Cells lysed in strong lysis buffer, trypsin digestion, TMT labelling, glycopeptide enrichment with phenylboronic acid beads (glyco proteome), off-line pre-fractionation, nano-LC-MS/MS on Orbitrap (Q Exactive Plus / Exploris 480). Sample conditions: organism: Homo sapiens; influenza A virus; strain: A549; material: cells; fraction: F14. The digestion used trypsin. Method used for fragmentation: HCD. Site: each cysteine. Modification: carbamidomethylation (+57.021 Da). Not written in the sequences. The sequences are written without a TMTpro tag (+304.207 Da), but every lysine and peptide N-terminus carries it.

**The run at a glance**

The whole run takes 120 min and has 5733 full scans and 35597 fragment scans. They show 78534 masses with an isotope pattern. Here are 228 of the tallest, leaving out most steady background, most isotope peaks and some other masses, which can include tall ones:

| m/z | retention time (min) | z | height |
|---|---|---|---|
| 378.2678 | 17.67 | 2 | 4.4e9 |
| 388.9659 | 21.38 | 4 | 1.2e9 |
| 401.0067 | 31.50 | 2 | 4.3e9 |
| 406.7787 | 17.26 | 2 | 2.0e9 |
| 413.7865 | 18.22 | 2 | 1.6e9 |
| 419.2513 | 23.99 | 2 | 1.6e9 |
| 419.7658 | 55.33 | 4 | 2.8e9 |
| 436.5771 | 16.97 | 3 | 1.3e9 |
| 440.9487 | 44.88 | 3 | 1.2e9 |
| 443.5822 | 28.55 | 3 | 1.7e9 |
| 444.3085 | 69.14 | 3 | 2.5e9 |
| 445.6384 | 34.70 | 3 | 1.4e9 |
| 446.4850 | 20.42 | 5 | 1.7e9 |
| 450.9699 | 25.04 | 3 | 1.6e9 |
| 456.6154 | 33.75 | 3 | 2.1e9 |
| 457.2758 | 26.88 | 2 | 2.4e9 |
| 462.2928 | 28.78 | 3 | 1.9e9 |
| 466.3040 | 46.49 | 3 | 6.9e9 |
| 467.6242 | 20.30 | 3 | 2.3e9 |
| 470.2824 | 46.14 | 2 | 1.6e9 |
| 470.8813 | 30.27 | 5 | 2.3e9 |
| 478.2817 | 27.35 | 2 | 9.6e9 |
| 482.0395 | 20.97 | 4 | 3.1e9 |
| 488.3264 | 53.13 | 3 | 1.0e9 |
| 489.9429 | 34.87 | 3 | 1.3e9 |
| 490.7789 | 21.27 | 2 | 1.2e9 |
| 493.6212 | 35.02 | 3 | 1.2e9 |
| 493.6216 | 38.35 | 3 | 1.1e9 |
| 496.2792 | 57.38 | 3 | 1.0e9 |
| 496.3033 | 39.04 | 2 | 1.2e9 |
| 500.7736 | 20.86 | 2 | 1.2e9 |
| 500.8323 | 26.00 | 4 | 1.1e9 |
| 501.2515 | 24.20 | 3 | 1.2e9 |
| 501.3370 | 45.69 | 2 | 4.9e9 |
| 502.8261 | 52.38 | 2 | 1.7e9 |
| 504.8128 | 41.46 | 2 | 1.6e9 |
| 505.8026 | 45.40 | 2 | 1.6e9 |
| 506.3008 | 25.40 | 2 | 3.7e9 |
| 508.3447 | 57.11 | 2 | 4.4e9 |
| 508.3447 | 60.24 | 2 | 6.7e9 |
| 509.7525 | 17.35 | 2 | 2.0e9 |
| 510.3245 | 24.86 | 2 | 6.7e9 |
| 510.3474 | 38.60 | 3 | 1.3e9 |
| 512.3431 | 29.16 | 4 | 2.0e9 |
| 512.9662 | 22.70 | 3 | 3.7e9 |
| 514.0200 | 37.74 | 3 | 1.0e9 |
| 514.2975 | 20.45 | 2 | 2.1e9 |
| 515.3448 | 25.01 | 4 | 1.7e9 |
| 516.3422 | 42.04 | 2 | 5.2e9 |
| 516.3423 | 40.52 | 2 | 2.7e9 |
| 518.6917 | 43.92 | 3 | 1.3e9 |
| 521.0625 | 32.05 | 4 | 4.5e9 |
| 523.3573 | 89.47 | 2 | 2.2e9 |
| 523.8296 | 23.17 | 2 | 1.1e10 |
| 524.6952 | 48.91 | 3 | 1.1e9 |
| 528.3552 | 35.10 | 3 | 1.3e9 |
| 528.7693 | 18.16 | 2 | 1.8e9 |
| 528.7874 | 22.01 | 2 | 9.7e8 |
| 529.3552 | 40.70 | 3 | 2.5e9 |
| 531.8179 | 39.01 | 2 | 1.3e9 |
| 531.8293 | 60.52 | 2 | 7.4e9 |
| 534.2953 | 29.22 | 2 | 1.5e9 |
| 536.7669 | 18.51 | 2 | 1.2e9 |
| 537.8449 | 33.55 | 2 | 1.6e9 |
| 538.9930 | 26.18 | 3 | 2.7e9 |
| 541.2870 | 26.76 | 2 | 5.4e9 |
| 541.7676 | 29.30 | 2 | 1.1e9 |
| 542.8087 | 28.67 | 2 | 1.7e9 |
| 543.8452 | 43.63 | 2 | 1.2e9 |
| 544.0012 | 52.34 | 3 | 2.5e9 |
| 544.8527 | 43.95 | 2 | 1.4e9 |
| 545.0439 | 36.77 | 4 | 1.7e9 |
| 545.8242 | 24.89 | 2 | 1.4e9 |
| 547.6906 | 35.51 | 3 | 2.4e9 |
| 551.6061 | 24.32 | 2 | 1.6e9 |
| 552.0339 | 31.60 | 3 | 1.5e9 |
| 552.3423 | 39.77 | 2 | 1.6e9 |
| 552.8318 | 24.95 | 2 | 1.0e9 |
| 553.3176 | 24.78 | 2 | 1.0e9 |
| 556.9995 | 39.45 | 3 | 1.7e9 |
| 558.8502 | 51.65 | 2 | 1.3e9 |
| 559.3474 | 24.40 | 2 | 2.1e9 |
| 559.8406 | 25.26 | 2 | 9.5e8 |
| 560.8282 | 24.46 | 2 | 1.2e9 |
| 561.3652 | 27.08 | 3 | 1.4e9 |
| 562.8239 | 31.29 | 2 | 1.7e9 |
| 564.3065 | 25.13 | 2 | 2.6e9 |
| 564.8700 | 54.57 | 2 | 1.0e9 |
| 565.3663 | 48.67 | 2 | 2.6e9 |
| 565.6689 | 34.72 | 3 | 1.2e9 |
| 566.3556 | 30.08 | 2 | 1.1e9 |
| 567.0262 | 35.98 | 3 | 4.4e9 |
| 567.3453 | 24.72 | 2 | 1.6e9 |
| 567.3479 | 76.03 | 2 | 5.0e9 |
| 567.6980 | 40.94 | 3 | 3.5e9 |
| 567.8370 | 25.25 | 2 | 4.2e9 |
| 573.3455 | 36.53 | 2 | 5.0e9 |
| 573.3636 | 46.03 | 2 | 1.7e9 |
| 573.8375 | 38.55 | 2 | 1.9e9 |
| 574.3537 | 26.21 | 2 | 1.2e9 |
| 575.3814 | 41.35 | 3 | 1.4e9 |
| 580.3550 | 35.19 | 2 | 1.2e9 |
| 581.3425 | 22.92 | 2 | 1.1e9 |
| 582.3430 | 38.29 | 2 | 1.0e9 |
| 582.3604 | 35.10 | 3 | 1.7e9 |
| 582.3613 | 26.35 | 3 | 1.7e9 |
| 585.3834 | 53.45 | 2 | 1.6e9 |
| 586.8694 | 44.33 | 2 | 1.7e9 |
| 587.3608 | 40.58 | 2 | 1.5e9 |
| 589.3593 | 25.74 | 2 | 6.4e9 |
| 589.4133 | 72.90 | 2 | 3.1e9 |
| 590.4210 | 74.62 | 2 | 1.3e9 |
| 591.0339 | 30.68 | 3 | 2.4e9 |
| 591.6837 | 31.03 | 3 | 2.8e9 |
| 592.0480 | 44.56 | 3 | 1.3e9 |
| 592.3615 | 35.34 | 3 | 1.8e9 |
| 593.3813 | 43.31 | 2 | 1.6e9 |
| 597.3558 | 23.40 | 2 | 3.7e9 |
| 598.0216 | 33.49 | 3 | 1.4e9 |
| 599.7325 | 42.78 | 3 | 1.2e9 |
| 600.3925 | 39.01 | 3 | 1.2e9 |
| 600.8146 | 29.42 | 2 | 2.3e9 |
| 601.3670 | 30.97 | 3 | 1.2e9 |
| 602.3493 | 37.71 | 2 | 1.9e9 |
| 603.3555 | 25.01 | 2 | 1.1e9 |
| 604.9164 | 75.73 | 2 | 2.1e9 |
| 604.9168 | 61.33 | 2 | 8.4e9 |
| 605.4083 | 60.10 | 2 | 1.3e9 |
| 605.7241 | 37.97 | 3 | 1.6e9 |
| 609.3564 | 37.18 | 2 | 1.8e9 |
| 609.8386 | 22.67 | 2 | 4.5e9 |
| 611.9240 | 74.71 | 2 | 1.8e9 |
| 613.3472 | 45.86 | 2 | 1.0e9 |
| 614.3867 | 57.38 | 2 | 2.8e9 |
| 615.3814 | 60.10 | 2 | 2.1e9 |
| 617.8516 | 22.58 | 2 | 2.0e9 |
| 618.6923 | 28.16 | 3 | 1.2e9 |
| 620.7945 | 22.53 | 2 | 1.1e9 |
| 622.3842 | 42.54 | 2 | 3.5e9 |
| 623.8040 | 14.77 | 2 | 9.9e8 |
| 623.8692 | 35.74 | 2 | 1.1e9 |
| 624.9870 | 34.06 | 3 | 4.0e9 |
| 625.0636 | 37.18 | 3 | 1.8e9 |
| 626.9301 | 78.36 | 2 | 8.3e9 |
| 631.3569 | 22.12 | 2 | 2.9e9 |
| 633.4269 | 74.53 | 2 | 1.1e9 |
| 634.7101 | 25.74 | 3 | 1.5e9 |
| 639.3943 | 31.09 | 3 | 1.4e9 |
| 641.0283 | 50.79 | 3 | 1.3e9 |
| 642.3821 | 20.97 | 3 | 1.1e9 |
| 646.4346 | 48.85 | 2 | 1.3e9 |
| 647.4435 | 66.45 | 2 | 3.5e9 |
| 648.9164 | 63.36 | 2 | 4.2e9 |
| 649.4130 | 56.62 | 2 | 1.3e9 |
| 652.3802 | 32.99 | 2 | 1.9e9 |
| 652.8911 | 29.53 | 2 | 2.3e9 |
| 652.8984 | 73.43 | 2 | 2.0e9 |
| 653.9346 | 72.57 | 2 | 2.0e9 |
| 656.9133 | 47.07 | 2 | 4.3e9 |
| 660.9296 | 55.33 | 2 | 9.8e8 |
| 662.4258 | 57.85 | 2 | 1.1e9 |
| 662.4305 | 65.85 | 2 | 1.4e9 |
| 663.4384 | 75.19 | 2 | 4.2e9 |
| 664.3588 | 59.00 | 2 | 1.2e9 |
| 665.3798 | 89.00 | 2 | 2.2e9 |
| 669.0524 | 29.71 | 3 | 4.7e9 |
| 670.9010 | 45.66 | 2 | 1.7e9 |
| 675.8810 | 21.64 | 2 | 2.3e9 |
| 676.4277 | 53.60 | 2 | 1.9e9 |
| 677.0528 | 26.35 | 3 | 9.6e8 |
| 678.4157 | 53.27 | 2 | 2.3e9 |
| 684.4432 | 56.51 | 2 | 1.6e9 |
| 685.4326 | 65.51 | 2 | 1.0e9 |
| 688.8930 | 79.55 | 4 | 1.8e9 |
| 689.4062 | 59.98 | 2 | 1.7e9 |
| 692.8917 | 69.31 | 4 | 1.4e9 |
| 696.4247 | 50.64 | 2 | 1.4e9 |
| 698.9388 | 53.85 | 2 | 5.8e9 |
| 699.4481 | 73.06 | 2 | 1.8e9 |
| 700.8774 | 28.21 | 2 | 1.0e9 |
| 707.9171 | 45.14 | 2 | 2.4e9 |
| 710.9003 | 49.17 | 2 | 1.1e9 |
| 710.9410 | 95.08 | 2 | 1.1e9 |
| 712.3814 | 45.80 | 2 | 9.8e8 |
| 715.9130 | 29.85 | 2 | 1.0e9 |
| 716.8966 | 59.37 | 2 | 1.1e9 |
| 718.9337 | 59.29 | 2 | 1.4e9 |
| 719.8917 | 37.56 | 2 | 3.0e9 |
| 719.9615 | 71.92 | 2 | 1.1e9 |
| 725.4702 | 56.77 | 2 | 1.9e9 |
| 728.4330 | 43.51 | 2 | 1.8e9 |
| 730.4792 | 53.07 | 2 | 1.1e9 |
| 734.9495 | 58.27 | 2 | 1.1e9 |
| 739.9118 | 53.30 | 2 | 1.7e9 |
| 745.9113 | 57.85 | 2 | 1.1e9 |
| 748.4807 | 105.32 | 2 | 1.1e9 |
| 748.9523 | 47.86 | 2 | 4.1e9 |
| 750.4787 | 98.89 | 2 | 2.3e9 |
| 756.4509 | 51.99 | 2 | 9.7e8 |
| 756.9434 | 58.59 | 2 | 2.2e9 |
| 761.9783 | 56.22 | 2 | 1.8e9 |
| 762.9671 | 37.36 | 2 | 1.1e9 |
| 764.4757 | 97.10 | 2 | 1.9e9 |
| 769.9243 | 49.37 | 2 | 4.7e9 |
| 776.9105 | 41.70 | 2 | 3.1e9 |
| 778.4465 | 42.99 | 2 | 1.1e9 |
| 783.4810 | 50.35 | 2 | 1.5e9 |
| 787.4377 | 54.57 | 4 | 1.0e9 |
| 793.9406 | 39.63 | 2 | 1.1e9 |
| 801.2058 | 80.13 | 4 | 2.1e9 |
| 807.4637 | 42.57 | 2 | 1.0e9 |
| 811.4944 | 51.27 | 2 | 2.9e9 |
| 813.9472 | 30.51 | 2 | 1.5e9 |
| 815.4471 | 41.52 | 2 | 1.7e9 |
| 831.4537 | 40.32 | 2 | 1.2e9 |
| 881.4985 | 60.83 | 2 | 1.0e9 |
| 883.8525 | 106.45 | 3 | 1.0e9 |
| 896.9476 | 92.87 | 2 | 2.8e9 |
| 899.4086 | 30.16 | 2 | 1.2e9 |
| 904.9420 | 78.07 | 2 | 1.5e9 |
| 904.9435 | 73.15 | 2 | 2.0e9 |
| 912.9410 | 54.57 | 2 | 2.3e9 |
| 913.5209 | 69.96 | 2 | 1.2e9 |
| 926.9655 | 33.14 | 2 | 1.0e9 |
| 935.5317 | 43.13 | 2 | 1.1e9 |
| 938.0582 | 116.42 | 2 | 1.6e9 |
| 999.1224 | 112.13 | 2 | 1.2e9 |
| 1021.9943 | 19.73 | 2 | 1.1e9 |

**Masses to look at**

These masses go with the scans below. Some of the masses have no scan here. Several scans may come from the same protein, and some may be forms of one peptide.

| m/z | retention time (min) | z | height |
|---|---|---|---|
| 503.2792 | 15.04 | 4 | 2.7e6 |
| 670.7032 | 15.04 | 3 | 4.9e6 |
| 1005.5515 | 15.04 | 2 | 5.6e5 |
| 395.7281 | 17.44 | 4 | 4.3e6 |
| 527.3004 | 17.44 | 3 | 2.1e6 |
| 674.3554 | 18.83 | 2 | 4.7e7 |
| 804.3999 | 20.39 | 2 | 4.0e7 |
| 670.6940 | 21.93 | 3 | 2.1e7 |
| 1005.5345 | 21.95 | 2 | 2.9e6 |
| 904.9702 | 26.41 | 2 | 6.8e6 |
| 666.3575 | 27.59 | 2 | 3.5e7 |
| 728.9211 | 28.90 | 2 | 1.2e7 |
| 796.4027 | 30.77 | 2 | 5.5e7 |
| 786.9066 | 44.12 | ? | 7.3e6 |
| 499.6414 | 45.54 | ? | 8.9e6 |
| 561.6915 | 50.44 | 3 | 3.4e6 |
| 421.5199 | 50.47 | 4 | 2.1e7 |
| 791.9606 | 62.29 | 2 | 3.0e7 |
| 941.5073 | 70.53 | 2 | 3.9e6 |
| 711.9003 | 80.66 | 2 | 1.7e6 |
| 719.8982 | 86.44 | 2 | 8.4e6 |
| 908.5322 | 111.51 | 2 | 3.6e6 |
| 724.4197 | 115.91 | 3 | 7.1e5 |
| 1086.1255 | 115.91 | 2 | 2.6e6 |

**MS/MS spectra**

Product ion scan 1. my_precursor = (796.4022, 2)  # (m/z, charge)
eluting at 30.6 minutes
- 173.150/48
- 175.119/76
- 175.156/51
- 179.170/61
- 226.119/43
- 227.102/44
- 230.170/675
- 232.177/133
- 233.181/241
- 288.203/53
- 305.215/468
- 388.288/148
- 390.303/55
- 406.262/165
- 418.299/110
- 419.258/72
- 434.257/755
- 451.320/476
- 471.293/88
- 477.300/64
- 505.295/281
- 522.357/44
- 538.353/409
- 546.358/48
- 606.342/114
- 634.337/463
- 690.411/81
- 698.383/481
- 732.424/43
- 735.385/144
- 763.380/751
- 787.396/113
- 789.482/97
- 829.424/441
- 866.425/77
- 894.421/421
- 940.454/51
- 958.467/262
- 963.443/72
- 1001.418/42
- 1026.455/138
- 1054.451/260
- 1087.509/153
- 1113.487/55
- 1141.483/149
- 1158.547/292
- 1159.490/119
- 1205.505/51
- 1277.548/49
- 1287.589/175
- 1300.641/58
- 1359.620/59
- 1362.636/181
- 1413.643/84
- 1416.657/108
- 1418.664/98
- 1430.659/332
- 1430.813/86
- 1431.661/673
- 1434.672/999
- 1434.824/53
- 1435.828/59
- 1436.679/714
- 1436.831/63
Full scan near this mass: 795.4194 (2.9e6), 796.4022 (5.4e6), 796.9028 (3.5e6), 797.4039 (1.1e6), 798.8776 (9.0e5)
Best match: EAEEMCSK
Match confidence: 0.99
From: N-alpha-acetyltransferase 15, NatA auxiliary subunit (NAA15, Q9BXJ9) (or a close relative)
Interpreted peaks:
305.215 intact tag
406.262 a1
434.257 b1
451.320 y1
477.300 a2
505.295 b2
538.353 y2
606.342 a3
634.337 b3
698.383 y3
735.385 a4
763.380 b4
787.396 precursor-18^2
829.424 y4
866.425 a5
894.421 b5
940.454 y5-18
958.467 y5
1026.455 a6
1054.451 b6
1087.509 y6
1113.487 a7
1141.483 b7
1158.547 y7

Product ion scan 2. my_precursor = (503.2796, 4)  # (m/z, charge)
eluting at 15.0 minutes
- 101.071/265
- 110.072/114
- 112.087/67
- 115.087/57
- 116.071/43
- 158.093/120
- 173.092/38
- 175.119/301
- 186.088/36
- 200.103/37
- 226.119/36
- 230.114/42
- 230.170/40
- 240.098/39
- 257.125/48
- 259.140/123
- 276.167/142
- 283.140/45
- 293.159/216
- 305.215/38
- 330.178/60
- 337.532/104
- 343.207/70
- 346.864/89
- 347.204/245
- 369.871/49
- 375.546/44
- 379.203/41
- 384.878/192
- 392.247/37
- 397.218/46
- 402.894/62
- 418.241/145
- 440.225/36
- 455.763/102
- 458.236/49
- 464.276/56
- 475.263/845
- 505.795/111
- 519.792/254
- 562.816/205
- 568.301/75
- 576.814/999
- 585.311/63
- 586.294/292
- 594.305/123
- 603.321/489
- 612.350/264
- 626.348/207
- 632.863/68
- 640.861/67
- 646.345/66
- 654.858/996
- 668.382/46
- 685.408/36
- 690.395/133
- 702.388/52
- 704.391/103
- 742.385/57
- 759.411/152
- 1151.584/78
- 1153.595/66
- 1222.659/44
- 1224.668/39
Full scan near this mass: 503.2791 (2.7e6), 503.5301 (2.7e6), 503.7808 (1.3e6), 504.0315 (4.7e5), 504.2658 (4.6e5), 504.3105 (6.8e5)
Best match: SHRPQQNVGVQGAATR
Match confidence: 0.99
From: Zinc finger protein 217 (ZNF217, O75362)
Interpreted peaks:
101.071 immonium Q
110.072 immonium H
112.087 immonium R-17
158.093 y1-17
173.092 internal-AT
175.119 y1
186.088 internal-QG
200.103 internal-GAA
226.119 internal-PQ
257.125 internal-QQ
259.140 y2-17
276.167 y2
293.159 y6-18^2
305.215 intact tag
330.178 y3-17
343.207 b3^2
346.864 b6^3
347.204 y3
384.878 b7^3
392.247 b1
418.241 y4
455.763 b5^2
458.236 y5-17
475.263 y5
519.792 b6^2
568.301 b7-17^2
576.814 b7^2
585.311 y6-18
586.294 y6-17
603.321 y6
626.348 b8^2
646.345 b9-17^2
654.858 b9^2
668.382 b3-17
685.408 b3
702.388 y7
704.391 b10^2
742.385 y8-17
759.411 y8

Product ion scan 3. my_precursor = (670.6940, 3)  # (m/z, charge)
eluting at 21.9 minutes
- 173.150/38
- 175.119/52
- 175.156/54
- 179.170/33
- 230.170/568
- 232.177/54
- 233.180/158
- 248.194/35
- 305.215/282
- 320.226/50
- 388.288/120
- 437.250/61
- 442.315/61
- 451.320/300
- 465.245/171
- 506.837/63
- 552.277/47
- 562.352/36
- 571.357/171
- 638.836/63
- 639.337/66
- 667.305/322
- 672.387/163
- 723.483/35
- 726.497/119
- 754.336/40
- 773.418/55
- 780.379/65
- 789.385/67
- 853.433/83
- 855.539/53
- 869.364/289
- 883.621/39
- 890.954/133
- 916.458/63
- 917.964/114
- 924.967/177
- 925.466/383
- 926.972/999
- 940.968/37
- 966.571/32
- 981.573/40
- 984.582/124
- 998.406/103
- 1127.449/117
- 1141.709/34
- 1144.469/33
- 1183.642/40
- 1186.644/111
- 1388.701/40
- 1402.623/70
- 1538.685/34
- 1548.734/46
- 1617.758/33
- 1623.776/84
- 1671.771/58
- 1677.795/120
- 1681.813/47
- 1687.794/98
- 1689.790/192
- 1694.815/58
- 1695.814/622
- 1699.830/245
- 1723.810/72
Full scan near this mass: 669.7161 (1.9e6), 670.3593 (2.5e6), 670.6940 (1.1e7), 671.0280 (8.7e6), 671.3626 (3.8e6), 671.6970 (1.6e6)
Best match: CSDSDEEKK
Match confidence: 0.99
From: Clathrin interactor 1 (CLINT1, Q14677)
Interpreted peaks:
305.215 intact tag
437.250 a1
442.315 y2^2
451.320 y1
465.245 b1
506.837 y3^2
552.277 b2
562.352 y4-18^2
571.357 y4^2
667.305 b3
672.387 y6^2
754.336 b4
773.418 y8^2
780.379 b8^2
869.364 b5
883.621 y2
998.406 b6
1127.449 b7
1141.709 y4

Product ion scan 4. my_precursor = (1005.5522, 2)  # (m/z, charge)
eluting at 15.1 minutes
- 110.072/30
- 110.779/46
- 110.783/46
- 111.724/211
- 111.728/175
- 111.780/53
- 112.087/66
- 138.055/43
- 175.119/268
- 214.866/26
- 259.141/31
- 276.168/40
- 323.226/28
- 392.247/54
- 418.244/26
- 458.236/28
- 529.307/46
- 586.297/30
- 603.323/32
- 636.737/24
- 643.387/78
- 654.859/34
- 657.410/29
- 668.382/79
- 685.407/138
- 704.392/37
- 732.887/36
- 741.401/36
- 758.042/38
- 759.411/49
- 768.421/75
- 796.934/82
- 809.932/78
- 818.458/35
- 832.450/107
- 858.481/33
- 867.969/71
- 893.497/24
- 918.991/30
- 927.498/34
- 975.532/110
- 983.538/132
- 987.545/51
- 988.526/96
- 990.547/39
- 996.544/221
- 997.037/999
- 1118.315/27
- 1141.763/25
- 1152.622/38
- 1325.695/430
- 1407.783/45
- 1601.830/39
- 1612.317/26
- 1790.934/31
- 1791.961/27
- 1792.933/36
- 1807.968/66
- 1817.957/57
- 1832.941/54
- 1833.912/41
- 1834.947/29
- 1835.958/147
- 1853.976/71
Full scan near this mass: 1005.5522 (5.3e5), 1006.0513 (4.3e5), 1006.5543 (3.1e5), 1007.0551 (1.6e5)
The same neutral mass as scan 2, in a different charge state and at about the same time. The peaks in common include that scan's b3, b9^2, b10^2, y1, y2, y4, y6 and y8.
Best match: SHRPQQNVGVQGAATR
Match confidence: 0.99
From: Zinc finger protein 217 (ZNF217, O75362)
Interpreted peaks:
110.072 immonium H
112.087 immonium R-17
175.119 y1
259.141 y2-17
276.168 y2
392.247 b1
418.244 y4
458.236 y5-17
529.307 b2
586.297 y6-17
603.323 y6
654.859 b9^2
657.410 a3
668.382 b3-17
685.407 b3
704.392 b10^2
732.887 y14-17^2
741.401 y14^2
759.411 y8
768.421 b11^2
796.934 b12^2
809.932 y15^2
832.450 b13^2
858.481 y9
867.969 b14^2
893.497 b5-17
996.544 precursor-18^2
997.037 precursor-17^2
1152.622 b7
1325.695 y13
1407.783 b10
1601.830 y15-17
1817.957 b15-18

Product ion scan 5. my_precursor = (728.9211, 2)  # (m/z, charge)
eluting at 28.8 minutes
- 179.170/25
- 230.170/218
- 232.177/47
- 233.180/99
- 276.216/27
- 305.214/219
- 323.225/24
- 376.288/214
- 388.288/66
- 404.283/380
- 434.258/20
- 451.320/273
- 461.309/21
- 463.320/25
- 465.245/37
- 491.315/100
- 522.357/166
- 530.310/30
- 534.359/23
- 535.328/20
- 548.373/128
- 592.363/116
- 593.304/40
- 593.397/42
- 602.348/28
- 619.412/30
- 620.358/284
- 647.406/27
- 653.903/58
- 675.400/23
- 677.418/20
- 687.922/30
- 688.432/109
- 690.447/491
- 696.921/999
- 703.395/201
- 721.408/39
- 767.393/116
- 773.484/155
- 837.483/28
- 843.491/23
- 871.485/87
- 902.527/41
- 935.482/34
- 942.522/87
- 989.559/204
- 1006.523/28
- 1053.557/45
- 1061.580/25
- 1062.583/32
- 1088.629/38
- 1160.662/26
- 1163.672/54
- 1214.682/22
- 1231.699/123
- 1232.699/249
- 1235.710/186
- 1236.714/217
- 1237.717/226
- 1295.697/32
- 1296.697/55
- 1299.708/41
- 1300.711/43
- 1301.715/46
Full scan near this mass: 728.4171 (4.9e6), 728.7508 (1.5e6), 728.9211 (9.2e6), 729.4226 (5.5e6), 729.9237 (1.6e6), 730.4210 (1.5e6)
Best match: VSEM[+15.9949]PAAK
Match confidence: 0.99
From: General transcription factor IIF subunit 1 (GTF2F1, P35269)
Interpreted peaks:
305.214 intact tag
376.288 a1
404.283 b1
451.320 y1
463.320 a2
491.315 b2
522.357 y2
592.363 a3
593.397 y3
602.348 b3-18
620.358 b3
690.447 y4
696.921 precursor-64^2
703.395 b4-64
767.393 b4
773.484 y5-64
837.483 y5
871.485 b6-64
902.527 y6-64
935.482 b6
942.522 b7-64
989.559 y7-64
1006.523 b7
1053.557 y7

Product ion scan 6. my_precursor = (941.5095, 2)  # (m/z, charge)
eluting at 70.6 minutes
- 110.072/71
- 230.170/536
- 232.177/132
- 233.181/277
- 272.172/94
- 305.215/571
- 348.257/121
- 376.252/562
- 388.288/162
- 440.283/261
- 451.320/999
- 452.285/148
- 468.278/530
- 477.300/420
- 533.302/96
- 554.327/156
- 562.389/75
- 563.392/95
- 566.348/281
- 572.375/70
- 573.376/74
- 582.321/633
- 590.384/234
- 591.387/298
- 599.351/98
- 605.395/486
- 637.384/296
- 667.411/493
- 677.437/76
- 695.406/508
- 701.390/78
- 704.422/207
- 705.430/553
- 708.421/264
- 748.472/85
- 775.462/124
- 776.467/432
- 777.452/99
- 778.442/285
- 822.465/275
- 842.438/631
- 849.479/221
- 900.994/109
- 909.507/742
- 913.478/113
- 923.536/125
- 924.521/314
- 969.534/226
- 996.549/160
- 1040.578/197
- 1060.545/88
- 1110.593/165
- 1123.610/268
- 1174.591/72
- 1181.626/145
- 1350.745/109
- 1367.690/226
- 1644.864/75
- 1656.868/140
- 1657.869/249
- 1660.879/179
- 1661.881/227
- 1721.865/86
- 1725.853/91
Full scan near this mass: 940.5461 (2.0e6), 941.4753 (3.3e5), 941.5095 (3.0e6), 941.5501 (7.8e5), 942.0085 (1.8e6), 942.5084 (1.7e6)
Best match: YNIM[+15.9949]AFNAADK
Match confidence: 0.99
From: General transcription factor IIF subunit 1 (GTF2F1, P35269)
Interpreted peaks:
305.215 intact tag
440.283 a1
451.320 y1
468.278 b1
554.327 a2
566.348 y2
582.321 b2
637.384 y3
667.411 a3
695.406 b3
708.421 y4
778.442 b4-64
822.465 y5
842.438 b4
849.479 b5-64
909.507 precursor-64^2
913.478 b5
969.534 y6
996.549 b6-64
1040.578 y7
1060.545 b6
1110.593 b7-64
1123.610 y8-64
1174.591 b7
1181.626 b8-64
1367.690 b10-64

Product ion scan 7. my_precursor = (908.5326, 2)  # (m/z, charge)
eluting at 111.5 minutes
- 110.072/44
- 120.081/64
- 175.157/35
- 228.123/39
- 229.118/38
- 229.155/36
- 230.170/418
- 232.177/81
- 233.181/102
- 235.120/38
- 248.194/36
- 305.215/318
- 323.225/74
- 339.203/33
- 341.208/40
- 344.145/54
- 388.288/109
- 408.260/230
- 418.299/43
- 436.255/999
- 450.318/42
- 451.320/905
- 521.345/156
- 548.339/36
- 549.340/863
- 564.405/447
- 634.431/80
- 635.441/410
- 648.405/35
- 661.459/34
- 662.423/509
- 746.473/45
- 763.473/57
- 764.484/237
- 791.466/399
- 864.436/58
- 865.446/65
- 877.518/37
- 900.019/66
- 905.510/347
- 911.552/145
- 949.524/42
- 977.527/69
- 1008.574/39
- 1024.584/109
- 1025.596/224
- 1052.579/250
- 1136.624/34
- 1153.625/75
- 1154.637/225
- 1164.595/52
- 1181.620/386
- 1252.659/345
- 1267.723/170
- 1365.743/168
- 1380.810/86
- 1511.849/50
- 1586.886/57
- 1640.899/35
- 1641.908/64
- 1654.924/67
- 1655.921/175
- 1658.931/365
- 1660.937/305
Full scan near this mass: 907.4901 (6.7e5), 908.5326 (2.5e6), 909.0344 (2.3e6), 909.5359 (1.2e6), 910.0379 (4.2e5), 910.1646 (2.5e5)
Best match: MIIENFEALK
Match confidence: 0.99
From: RNA-binding protein 26 (RBM26, Q5T8P6)
Interpreted peaks:
120.081 immonium F
305.215 intact tag
408.260 a1
436.255 b1
451.320 y1
521.345 a2
549.340 b2
564.405 y2
634.431 a3
635.441 y3
662.423 b3
746.473 y4-18
763.473 a4
764.484 y4
791.466 b4
877.518 a5
900.019 precursor-17^2
905.510 b5
911.552 y5
1008.574 y6-17
1024.584 a6
1025.596 y6
1052.579 b6
1136.624 y7-18
1153.625 a7
1154.637 y7
1164.595 b7-17
1181.620 b7
1252.659 b8
1267.723 y8
1365.743 b9
1380.810 y9

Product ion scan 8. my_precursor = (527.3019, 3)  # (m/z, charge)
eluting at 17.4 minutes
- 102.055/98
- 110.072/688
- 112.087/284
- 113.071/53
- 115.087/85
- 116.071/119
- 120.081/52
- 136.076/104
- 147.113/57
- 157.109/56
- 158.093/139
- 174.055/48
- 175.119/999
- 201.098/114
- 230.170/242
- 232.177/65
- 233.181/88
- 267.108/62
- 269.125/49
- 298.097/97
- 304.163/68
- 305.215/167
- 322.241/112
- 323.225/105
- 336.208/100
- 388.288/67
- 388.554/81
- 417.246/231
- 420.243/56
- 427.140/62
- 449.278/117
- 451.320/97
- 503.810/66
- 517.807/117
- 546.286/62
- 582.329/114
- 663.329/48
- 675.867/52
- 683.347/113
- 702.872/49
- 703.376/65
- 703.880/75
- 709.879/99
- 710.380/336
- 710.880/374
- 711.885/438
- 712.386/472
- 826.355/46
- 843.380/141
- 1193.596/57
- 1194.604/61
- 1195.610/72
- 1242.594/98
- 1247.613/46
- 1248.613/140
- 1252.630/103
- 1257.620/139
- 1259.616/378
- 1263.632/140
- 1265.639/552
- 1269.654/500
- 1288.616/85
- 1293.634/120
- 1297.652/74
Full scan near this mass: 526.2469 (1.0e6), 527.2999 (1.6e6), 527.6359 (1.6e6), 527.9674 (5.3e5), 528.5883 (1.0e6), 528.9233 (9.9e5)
Best match: KCHEIER
Match confidence: 0.99
From: N-alpha-acetyltransferase 15, NatA auxiliary subunit (NAA15, Q9BXJ9)
Interpreted peaks:
102.055 immonium E
110.072 immonium H
112.087 immonium R-17
157.109 y1-18
158.093 y1-17
175.119 y1
304.163 y2
305.215 intact tag
417.246 y3
427.140 internal-CHE
449.278 b2^2
517.807 b3^2
546.286 y4
582.329 b4^2
683.347 y5
826.355 y6-17
843.380 y6

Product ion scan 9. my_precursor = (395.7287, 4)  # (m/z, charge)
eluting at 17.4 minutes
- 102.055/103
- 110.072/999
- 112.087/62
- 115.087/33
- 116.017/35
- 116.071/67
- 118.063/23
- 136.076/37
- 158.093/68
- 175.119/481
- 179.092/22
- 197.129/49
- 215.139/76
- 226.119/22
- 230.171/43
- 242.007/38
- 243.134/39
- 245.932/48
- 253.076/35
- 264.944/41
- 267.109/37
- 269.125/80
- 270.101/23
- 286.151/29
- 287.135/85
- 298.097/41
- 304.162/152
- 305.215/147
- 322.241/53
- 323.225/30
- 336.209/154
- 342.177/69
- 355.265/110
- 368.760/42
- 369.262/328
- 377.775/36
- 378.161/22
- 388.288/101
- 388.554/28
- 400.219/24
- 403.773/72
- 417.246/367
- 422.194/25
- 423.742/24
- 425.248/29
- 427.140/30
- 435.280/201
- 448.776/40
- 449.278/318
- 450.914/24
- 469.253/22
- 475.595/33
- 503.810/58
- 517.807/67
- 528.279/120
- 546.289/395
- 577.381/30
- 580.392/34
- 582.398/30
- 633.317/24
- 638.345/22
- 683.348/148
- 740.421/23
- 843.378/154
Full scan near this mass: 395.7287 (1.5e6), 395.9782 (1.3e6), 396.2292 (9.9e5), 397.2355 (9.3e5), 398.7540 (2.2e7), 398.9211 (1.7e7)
The same neutral mass as scan 8, in a different charge state and at about the same time. Recurring here: that scan's b2^2, b3^2, y1, y2, y3, y4, y5 and y6.
Best match: KCHEIER
Match confidence: 0.99
From: N-alpha-acetyltransferase 15, NatA auxiliary subunit (NAA15, Q9BXJ9)
Interpreted peaks:
102.055 immonium E
110.072 immonium H
112.087 immonium R-17
158.093 y1-17
175.119 y1
215.139 internal-EI-28
243.134 internal-EI
267.109 internal-HE
270.101 internal-CH-28
286.151 y2-18
287.135 y2-17
298.097 internal-CH
304.162 y2
305.215 intact tag
342.177 y5^2
369.262 b1^2
388.554 b4^3
400.219 y3-17
417.246 y3
422.194 y6^2
427.140 internal-CHE
449.278 b2^2
517.807 b3^2
528.279 y4-18
546.289 y4
683.348 y5
843.378 y6

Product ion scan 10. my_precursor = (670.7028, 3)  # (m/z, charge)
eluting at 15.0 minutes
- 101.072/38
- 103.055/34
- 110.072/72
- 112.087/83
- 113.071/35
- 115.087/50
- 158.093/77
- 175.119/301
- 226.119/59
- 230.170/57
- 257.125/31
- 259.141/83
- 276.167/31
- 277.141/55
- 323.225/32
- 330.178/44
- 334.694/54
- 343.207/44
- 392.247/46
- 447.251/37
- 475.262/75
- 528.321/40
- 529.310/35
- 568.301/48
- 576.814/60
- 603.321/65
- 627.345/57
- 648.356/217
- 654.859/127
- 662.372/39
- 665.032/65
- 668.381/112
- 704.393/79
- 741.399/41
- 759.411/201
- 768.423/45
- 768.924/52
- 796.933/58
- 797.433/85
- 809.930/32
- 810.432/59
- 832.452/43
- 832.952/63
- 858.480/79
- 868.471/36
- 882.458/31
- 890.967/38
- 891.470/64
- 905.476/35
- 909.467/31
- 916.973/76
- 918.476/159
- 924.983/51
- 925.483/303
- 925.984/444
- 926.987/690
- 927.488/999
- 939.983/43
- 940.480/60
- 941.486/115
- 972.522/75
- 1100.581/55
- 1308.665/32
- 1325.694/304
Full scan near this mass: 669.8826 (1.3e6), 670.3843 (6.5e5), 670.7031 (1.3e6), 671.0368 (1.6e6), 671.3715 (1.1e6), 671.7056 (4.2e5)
The same neutral mass as scan 2, in a different charge state and at about the same time. The peaks in common include that scan's b7^2, b9^2, b10^2, y1, y2, y5, y6 and y8.
Best match: SHRPQQNVGVQGAATR
Match confidence: 0.99
From: Zinc finger protein 217 (ZNF217, O75362)
Interpreted peaks:
101.072 immonium Q
110.072 immonium H
112.087 immonium R-17
158.093 y1-17
175.119 y1
257.125 internal-QGA
259.141 y2-17
276.167 y2
330.178 y3-17
334.694 b3-17^2
343.207 b3^2
392.247 b1
447.251 b5-17^2
475.262 y5
529.310 b2
568.301 b7-17^2
576.814 b7^2
603.321 y6
654.859 b9^2
665.032 precursor-17^3
668.381 b3-17
704.393 b10^2
741.399 y14^2
759.411 y8
768.423 b11^2
768.924 b11^2 13C
796.933 b12^2
797.433 b12^2 13C
809.930 y15^2
810.432 y15^2 13C
832.452 b13^2
832.952 b13^2 13C
858.480 y9
972.522 y10
1100.581 y11
1308.665 y13-17
1325.694 y13

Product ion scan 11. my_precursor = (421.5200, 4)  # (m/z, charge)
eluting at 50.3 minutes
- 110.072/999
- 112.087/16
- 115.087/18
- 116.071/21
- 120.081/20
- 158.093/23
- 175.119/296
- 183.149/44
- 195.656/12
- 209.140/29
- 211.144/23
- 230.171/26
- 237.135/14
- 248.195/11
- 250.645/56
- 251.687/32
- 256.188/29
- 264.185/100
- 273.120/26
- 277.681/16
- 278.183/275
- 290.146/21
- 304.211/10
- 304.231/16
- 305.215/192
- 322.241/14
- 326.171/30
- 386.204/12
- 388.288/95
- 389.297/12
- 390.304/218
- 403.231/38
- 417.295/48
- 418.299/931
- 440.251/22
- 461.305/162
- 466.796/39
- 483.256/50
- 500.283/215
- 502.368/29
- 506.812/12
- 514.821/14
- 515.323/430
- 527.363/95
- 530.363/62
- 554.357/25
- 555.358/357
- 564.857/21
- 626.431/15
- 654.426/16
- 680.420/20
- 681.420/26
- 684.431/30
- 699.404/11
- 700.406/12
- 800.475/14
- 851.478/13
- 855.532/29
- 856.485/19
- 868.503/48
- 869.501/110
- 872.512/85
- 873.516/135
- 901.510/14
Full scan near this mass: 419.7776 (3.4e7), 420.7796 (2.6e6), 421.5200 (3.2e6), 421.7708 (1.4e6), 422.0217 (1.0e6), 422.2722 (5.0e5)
Best match: IHVPKPLDR
Match confidence: 0.99
From: Protein O-glucosyltransferase 3 (POGLUT3, Q7Z4H8)
Interpreted peaks:
110.072 immonium H
112.087 immonium R-17
158.093 y1-17
175.119 y1
183.149 internal-PL-28
209.140 internal-HV-28
211.144 internal-PL
237.135 internal-HV
250.645 y4^2
273.120 y2-17
278.183 b2^2
290.146 y2
305.215 intact tag
326.171 internal-PLD
386.204 y3-17
390.304 a1
403.231 y3
418.299 b1
466.796 y5^2
483.256 y4-17
500.283 y4
502.368 internal-PK-28
506.812 y6-17^2
515.323 y6^2
527.363 a2
530.363 internal-PK
555.358 b2
564.857 y7^2
626.431 a3
654.426 b3
855.532 internal-PKPLD

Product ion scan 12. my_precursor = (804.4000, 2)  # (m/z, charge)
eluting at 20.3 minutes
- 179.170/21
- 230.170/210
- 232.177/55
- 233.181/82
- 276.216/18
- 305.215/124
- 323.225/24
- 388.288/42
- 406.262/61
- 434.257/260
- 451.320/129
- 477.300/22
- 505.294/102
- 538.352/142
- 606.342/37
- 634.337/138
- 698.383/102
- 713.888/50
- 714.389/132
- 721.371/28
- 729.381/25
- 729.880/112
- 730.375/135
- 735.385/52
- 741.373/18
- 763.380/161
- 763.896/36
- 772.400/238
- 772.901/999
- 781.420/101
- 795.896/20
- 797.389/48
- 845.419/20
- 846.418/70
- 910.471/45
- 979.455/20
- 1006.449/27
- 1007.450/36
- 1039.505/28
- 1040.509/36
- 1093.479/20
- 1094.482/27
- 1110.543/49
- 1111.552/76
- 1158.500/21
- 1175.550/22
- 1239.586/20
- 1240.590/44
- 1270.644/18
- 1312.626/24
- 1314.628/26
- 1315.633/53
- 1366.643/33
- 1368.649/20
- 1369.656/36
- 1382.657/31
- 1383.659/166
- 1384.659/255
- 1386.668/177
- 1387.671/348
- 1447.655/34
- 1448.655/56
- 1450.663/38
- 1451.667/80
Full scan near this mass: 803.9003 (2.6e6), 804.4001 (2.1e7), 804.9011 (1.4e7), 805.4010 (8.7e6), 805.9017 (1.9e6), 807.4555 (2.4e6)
Against scan 1, the neutral mass is about 16.00 Da heavier. The peaks in common include scan 1's b1, b2, b3, b4, y1, y2 and y3. Moved by the same mass: scan 1's y4 to 845.419.
Best match: EAEEM[+15.9949]CSK
Match confidence: 0.99
From: N-alpha-acetyltransferase 15, NatA auxiliary subunit (NAA15, Q9BXJ9) (or a close relative)
Interpreted peaks:
305.215 intact tag
406.262 a1
434.257 b1
451.320 y1
477.300 a2
505.294 b2
538.352 y2
606.342 a3
634.337 b3
698.383 y3
735.385 a4
763.380 b4
772.400 precursor-64^2
781.420 y4-64
845.419 y4
846.418 b5-64
1006.449 b6-64
1039.505 y6-64
1040.509 y6-64 13C
1093.479 b7-64
1094.482 b7-64 13C
1110.543 y7-64

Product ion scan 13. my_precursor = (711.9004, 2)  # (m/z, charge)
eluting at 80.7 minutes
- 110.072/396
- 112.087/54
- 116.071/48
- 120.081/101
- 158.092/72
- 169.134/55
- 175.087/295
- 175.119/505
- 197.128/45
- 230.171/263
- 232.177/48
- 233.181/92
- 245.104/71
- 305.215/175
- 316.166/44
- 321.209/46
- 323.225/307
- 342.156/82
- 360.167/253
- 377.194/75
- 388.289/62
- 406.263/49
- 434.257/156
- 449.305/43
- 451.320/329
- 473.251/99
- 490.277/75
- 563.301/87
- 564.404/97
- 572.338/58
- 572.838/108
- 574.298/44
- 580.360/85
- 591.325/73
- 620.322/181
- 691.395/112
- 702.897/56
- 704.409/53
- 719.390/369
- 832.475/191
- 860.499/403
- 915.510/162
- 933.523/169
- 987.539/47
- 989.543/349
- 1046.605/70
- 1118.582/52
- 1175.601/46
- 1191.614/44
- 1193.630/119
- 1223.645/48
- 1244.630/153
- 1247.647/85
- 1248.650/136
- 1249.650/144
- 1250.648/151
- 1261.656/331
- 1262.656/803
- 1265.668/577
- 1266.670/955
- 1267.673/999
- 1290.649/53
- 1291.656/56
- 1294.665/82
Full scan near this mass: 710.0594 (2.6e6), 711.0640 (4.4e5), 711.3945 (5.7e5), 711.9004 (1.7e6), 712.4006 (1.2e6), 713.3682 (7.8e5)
Best match: EEGVLTLW[+15.9949]R
Match confidence: 0.90
From: Mitochondrial 2-oxoglutarate/malate carrier protein (SLC25A11, Q02978)
Interpreted peaks:
112.087 immonium R-17
158.092 y1-17
175.119 y1
305.215 intact tag
360.167 y2-17
377.194 y2
406.263 a1
434.257 b1
473.251 y3-17
490.277 y3
563.301 b2
574.298 y4-17
591.325 y4
620.322 b3
691.395 a4
702.897 precursor-18^2
704.409 y5
719.390 b4
832.475 b5
860.499 y7
915.510 b6-18
933.523 b6
989.543 y8
1046.605 b7

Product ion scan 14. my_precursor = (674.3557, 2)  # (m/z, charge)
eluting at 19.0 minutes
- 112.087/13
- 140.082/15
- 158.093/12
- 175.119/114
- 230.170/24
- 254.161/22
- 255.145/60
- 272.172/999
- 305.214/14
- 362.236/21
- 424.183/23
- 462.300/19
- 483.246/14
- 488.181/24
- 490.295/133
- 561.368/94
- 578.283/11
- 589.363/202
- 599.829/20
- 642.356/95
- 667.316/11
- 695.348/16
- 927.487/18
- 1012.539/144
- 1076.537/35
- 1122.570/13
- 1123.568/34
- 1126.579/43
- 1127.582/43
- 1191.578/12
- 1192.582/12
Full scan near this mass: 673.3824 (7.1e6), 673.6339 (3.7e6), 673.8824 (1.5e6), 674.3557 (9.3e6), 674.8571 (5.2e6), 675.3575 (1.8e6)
Best match: GQVPM[+15.9949]QDPR
Match confidence: 0.99
From: Cleavage stimulation factor subunit 2 (CSTF2, P33240)
Interpreted peaks:
112.087 immonium R-17
158.093 y1-17
175.119 y1
254.161 y2-18
255.145 y2-17
272.172 y2
305.214 intact tag
362.236 b1
462.300 a2
488.181 internal-PM[+15.9949]QD
490.295 b2
561.368 a3
589.363 b3
642.356 precursor-64^2
695.348 y6-64
1012.539 b7-64
1076.537 b7

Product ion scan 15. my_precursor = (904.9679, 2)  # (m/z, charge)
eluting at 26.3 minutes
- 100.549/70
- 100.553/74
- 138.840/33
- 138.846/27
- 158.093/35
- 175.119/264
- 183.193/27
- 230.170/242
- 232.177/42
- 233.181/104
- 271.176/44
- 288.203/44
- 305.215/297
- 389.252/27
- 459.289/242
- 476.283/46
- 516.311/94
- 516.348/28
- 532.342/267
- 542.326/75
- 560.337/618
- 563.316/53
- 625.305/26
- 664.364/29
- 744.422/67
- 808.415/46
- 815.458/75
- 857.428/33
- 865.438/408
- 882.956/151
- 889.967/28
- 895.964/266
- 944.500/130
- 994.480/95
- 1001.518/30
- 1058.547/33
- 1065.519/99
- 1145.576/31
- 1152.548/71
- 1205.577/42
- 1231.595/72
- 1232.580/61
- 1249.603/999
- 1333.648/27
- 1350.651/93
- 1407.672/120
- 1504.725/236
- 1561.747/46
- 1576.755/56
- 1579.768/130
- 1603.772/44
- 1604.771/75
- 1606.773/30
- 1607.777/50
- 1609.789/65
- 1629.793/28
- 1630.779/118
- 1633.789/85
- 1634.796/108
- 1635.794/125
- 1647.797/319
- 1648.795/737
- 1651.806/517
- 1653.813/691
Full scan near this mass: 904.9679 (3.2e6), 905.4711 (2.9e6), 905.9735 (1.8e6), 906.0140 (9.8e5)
Best match: PGTPSAEGGSTSSTLR
Match confidence: 0.99
From: General transcription factor IIF subunit 1 (GTF2F1, P35269)
Interpreted peaks:
158.093 y1-17
175.119 y1
271.176 y2-17
288.203 y2
305.215 intact tag
389.252 y3
459.289 b2
476.283 y4
532.342 a3
542.326 b3-18
560.337 b3
563.316 y5
625.305 y13^2
664.364 y6
744.422 b5
808.415 y8
815.458 b6
865.438 y9
895.964 precursor-18^2
944.500 b7
994.480 y10
1001.518 b8
1058.547 b9
1065.519 y11
1145.576 b10
1152.548 y12
1231.595 y13-18
1232.580 y13-17
1249.603 y13
1333.648 b12
1350.651 y14
1407.672 y15

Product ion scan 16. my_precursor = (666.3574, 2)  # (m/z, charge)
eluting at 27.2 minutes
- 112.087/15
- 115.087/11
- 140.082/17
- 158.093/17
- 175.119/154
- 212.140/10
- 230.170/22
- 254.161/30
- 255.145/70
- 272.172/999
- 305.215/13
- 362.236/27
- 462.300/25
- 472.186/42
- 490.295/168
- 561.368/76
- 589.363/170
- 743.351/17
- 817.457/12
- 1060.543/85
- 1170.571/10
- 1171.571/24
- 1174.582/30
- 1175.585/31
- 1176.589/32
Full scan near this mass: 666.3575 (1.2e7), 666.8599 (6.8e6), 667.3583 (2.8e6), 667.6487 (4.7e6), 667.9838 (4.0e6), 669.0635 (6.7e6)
Against scan 14, the neutral mass is about 16.00 Da lighter. Recurring here: scan 14's b1, b2, b3, y1 and y2. Shifted by that mass: scan 14's b7 to 1060.543.
Best match: GQVPMQDPR
Match confidence: 0.99
From: Cleavage stimulation factor subunit 2 (CSTF2, P33240)
Interpreted peaks:
112.087 immonium R-17
158.093 y1-17
175.119 y1
254.161 y2-18
255.145 y2-17
272.172 y2
305.215 intact tag
362.236 b1
462.300 a2
472.186 internal-PMQD
490.295 b2
561.368 a3
589.363 b3
743.351 y6
817.457 b5
1060.543 b7

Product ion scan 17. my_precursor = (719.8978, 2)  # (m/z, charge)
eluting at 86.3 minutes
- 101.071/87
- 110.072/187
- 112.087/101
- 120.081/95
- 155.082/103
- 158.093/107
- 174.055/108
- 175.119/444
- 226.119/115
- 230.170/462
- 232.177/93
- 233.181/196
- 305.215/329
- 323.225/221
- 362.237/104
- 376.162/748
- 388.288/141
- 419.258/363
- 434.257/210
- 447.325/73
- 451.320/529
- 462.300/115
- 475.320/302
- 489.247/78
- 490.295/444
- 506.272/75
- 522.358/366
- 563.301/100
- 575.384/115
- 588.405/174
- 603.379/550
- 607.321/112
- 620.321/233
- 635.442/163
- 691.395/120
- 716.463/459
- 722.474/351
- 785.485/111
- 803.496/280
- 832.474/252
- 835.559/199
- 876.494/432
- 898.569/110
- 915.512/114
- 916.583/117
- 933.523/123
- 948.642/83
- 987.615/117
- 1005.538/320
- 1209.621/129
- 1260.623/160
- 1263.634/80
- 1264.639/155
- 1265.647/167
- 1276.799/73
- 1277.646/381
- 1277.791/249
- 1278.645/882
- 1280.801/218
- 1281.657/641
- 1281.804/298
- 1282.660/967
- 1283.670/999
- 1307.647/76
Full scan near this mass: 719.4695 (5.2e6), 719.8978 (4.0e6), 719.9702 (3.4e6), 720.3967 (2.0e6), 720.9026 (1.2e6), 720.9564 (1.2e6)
Against scan 13, this peptide measures about 15.99 Da heavier. Shared peaks include that scan's b1, b2, b3, b5, b6 and y1. Moved by the same mass: scan 13's y3 to 506.272, y4 to 607.321, y7 to 876.494, y8 to 1005.538.
Best match: EEGVLTLW[+31.9898]R
Match confidence: 0.90
From: Mitochondrial 2-oxoglutarate/malate carrier protein (SLC25A11, Q02978)
Interpreted peaks:
112.087 immonium R-17
158.093 y1-17
175.119 y1
305.215 intact tag
376.162 y2-17
434.257 b1
489.247 y3-17
506.272 y3
563.301 b2
607.321 y4
620.321 b3
832.474 b5
876.494 y7
915.512 b6-18
933.523 b6
1005.538 y8

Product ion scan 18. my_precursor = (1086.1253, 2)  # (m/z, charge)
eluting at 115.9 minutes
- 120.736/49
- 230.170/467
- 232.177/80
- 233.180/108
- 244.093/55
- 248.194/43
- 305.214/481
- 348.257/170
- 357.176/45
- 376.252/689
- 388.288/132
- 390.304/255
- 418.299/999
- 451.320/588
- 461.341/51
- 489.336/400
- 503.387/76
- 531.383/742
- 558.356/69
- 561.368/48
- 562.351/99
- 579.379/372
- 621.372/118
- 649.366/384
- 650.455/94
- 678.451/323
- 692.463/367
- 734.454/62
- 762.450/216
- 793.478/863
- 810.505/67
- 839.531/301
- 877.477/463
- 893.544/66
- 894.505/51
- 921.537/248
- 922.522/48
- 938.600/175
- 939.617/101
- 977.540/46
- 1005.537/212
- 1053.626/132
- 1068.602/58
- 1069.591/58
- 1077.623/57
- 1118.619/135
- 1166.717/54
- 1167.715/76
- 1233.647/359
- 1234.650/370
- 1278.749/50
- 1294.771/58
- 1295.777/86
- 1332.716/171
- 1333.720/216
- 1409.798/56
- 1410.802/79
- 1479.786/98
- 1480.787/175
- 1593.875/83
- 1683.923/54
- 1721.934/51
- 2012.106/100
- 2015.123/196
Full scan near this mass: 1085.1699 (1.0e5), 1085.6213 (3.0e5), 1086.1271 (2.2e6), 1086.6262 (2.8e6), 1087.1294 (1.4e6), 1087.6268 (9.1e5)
Best match: ALCIDQLDVFLQK
Match confidence: 0.99
From: RNA-binding protein 26 (RBM26, Q5T8P6)
Interpreted peaks:
244.093 internal-DQ
305.214 intact tag
348.257 a1
357.176 internal-IDQ
376.252 b1
451.320 y1
461.341 a2
489.336 b2
561.368 y2-18
562.351 y2-17
579.379 y2
621.372 a3
649.366 b3
692.463 y3
734.454 a4
762.450 b4
839.531 y4
877.477 b5
938.600 y5
977.540 a6
1005.537 b6
1053.626 y6
1118.619 b7
1166.717 y7
1167.715 y7 13C
1233.647 b8
1234.650 b8 13C
1294.771 y8
1295.777 y8 13C
1332.716 b9
1333.720 b9 13C
1409.798 y9
1410.802 y9 13C
1479.786 b10
1480.787 b10 13C

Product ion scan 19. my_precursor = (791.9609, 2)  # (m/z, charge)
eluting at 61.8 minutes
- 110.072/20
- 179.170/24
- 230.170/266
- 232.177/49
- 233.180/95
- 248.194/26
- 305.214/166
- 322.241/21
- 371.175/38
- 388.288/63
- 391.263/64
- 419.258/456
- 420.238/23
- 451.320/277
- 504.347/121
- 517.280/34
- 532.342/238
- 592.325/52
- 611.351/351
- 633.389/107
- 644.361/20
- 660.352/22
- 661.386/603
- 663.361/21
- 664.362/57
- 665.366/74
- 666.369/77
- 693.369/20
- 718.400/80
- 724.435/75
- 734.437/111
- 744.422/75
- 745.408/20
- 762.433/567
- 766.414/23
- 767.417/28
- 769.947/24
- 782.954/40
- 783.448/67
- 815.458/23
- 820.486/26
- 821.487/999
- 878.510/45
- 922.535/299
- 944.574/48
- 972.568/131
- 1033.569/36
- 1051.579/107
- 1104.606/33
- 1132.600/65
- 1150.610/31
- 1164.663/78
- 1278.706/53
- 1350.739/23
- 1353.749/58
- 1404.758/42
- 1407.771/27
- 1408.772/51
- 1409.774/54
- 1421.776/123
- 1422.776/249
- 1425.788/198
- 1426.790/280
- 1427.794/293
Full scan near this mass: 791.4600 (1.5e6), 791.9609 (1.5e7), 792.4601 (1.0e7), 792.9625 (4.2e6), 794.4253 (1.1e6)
Best match: NLETPLCK
Match confidence: 0.99
From: Adenylate kinase 2, mitochondrial (AK2, P54819)
Interpreted peaks:
305.214 intact tag
371.175 internal-PLC
391.263 a1
419.258 b1
451.320 y1
504.347 a2
532.342 b2
611.351 y2
633.389 a3
644.361 b3-17
661.386 b3
724.435 y3
734.437 a4
744.422 b4-18
745.408 b4-17
762.433 b4
782.954 precursor-18^2
783.448 precursor-17^2
821.487 y4
922.535 y5
944.574 a6
972.568 b6
1033.569 y6-18
1051.579 y6
1104.606 a7
1132.600 b7
1164.663 y7

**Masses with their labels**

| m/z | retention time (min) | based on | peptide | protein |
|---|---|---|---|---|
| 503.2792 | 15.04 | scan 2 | SHRPQQNVGVQGAATR | ZNF217 |
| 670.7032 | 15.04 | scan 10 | SHRPQQNVGVQGAATR | ZNF217 |
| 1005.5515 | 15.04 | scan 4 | SHRPQQNVGVQGAATR | ZNF217 |
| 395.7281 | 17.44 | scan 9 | KCHEIER | NAA15 |
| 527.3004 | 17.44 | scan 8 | KCHEIER | NAA15 |
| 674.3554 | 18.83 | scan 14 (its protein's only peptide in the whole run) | GQVPM[+15.9949]QDPR | CSTF2 (rests on one peptide) |
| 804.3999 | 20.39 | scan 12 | EAEEM[+15.9949]CSK | NAA15 (or a close relative) |
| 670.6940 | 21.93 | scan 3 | CSDSDEEKK | CLINT1 |
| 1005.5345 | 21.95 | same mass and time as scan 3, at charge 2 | CSDSDEEKK | CLINT1 |
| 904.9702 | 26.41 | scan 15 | PGTPSAEGGSTSSTLR | GTF2F1 |
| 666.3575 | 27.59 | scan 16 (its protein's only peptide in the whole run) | GQVPMQDPR | CSTF2 (rests on one peptide) |
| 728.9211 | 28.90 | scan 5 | VSEM[+15.9949]PAAK | GTF2F1 |
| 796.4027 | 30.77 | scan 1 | EAEEMCSK | NAA15 (or a close relative) |
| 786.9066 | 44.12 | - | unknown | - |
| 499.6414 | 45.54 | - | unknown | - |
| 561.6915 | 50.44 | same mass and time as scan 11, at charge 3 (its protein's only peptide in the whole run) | IHVPKPLDR | POGLUT3 (rests on one peptide) |
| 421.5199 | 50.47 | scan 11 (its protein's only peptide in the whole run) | IHVPKPLDR | POGLUT3 (rests on one peptide) |
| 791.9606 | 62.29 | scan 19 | NLETPLCK | AK2 |
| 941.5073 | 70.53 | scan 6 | YNIM[+15.9949]AFNAADK | GTF2F1 |
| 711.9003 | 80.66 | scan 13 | EEGVLTLW[+15.9949]R | SLC25A11 |
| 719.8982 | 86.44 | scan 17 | EEGVLTLW[+31.9898]R | SLC25A11 |
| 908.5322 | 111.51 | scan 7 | MIIENFEALK | RBM26 |
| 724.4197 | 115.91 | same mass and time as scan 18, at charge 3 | ALCIDQLDVFLQK | RBM26 |
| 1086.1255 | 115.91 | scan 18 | ALCIDQLDVFLQK | RBM26 |

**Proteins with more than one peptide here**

- Scans 1, 8, 9 and 12: 2 peptides of N-alpha-acetyltransferase 15, NatA auxiliary subunit (NAA15, Q9BXJ9). These scans cover residues 460-467 and 507-513 of its 866 residues. 1 of the peptides could also come from a close relative.
- Scans 5, 6 and 15: 3 peptides of General transcription factor IIF subunit 1 (GTF2F1, P35269). These scans cover residues 26-36, 387-402 and 414-421 of its 517 residues.
- Scans 7 and 18: 2 peptides of RNA-binding protein 26 (RBM26, Q5T8P6). These scans cover residues 5-14 and 51-63 of its 1007 residues.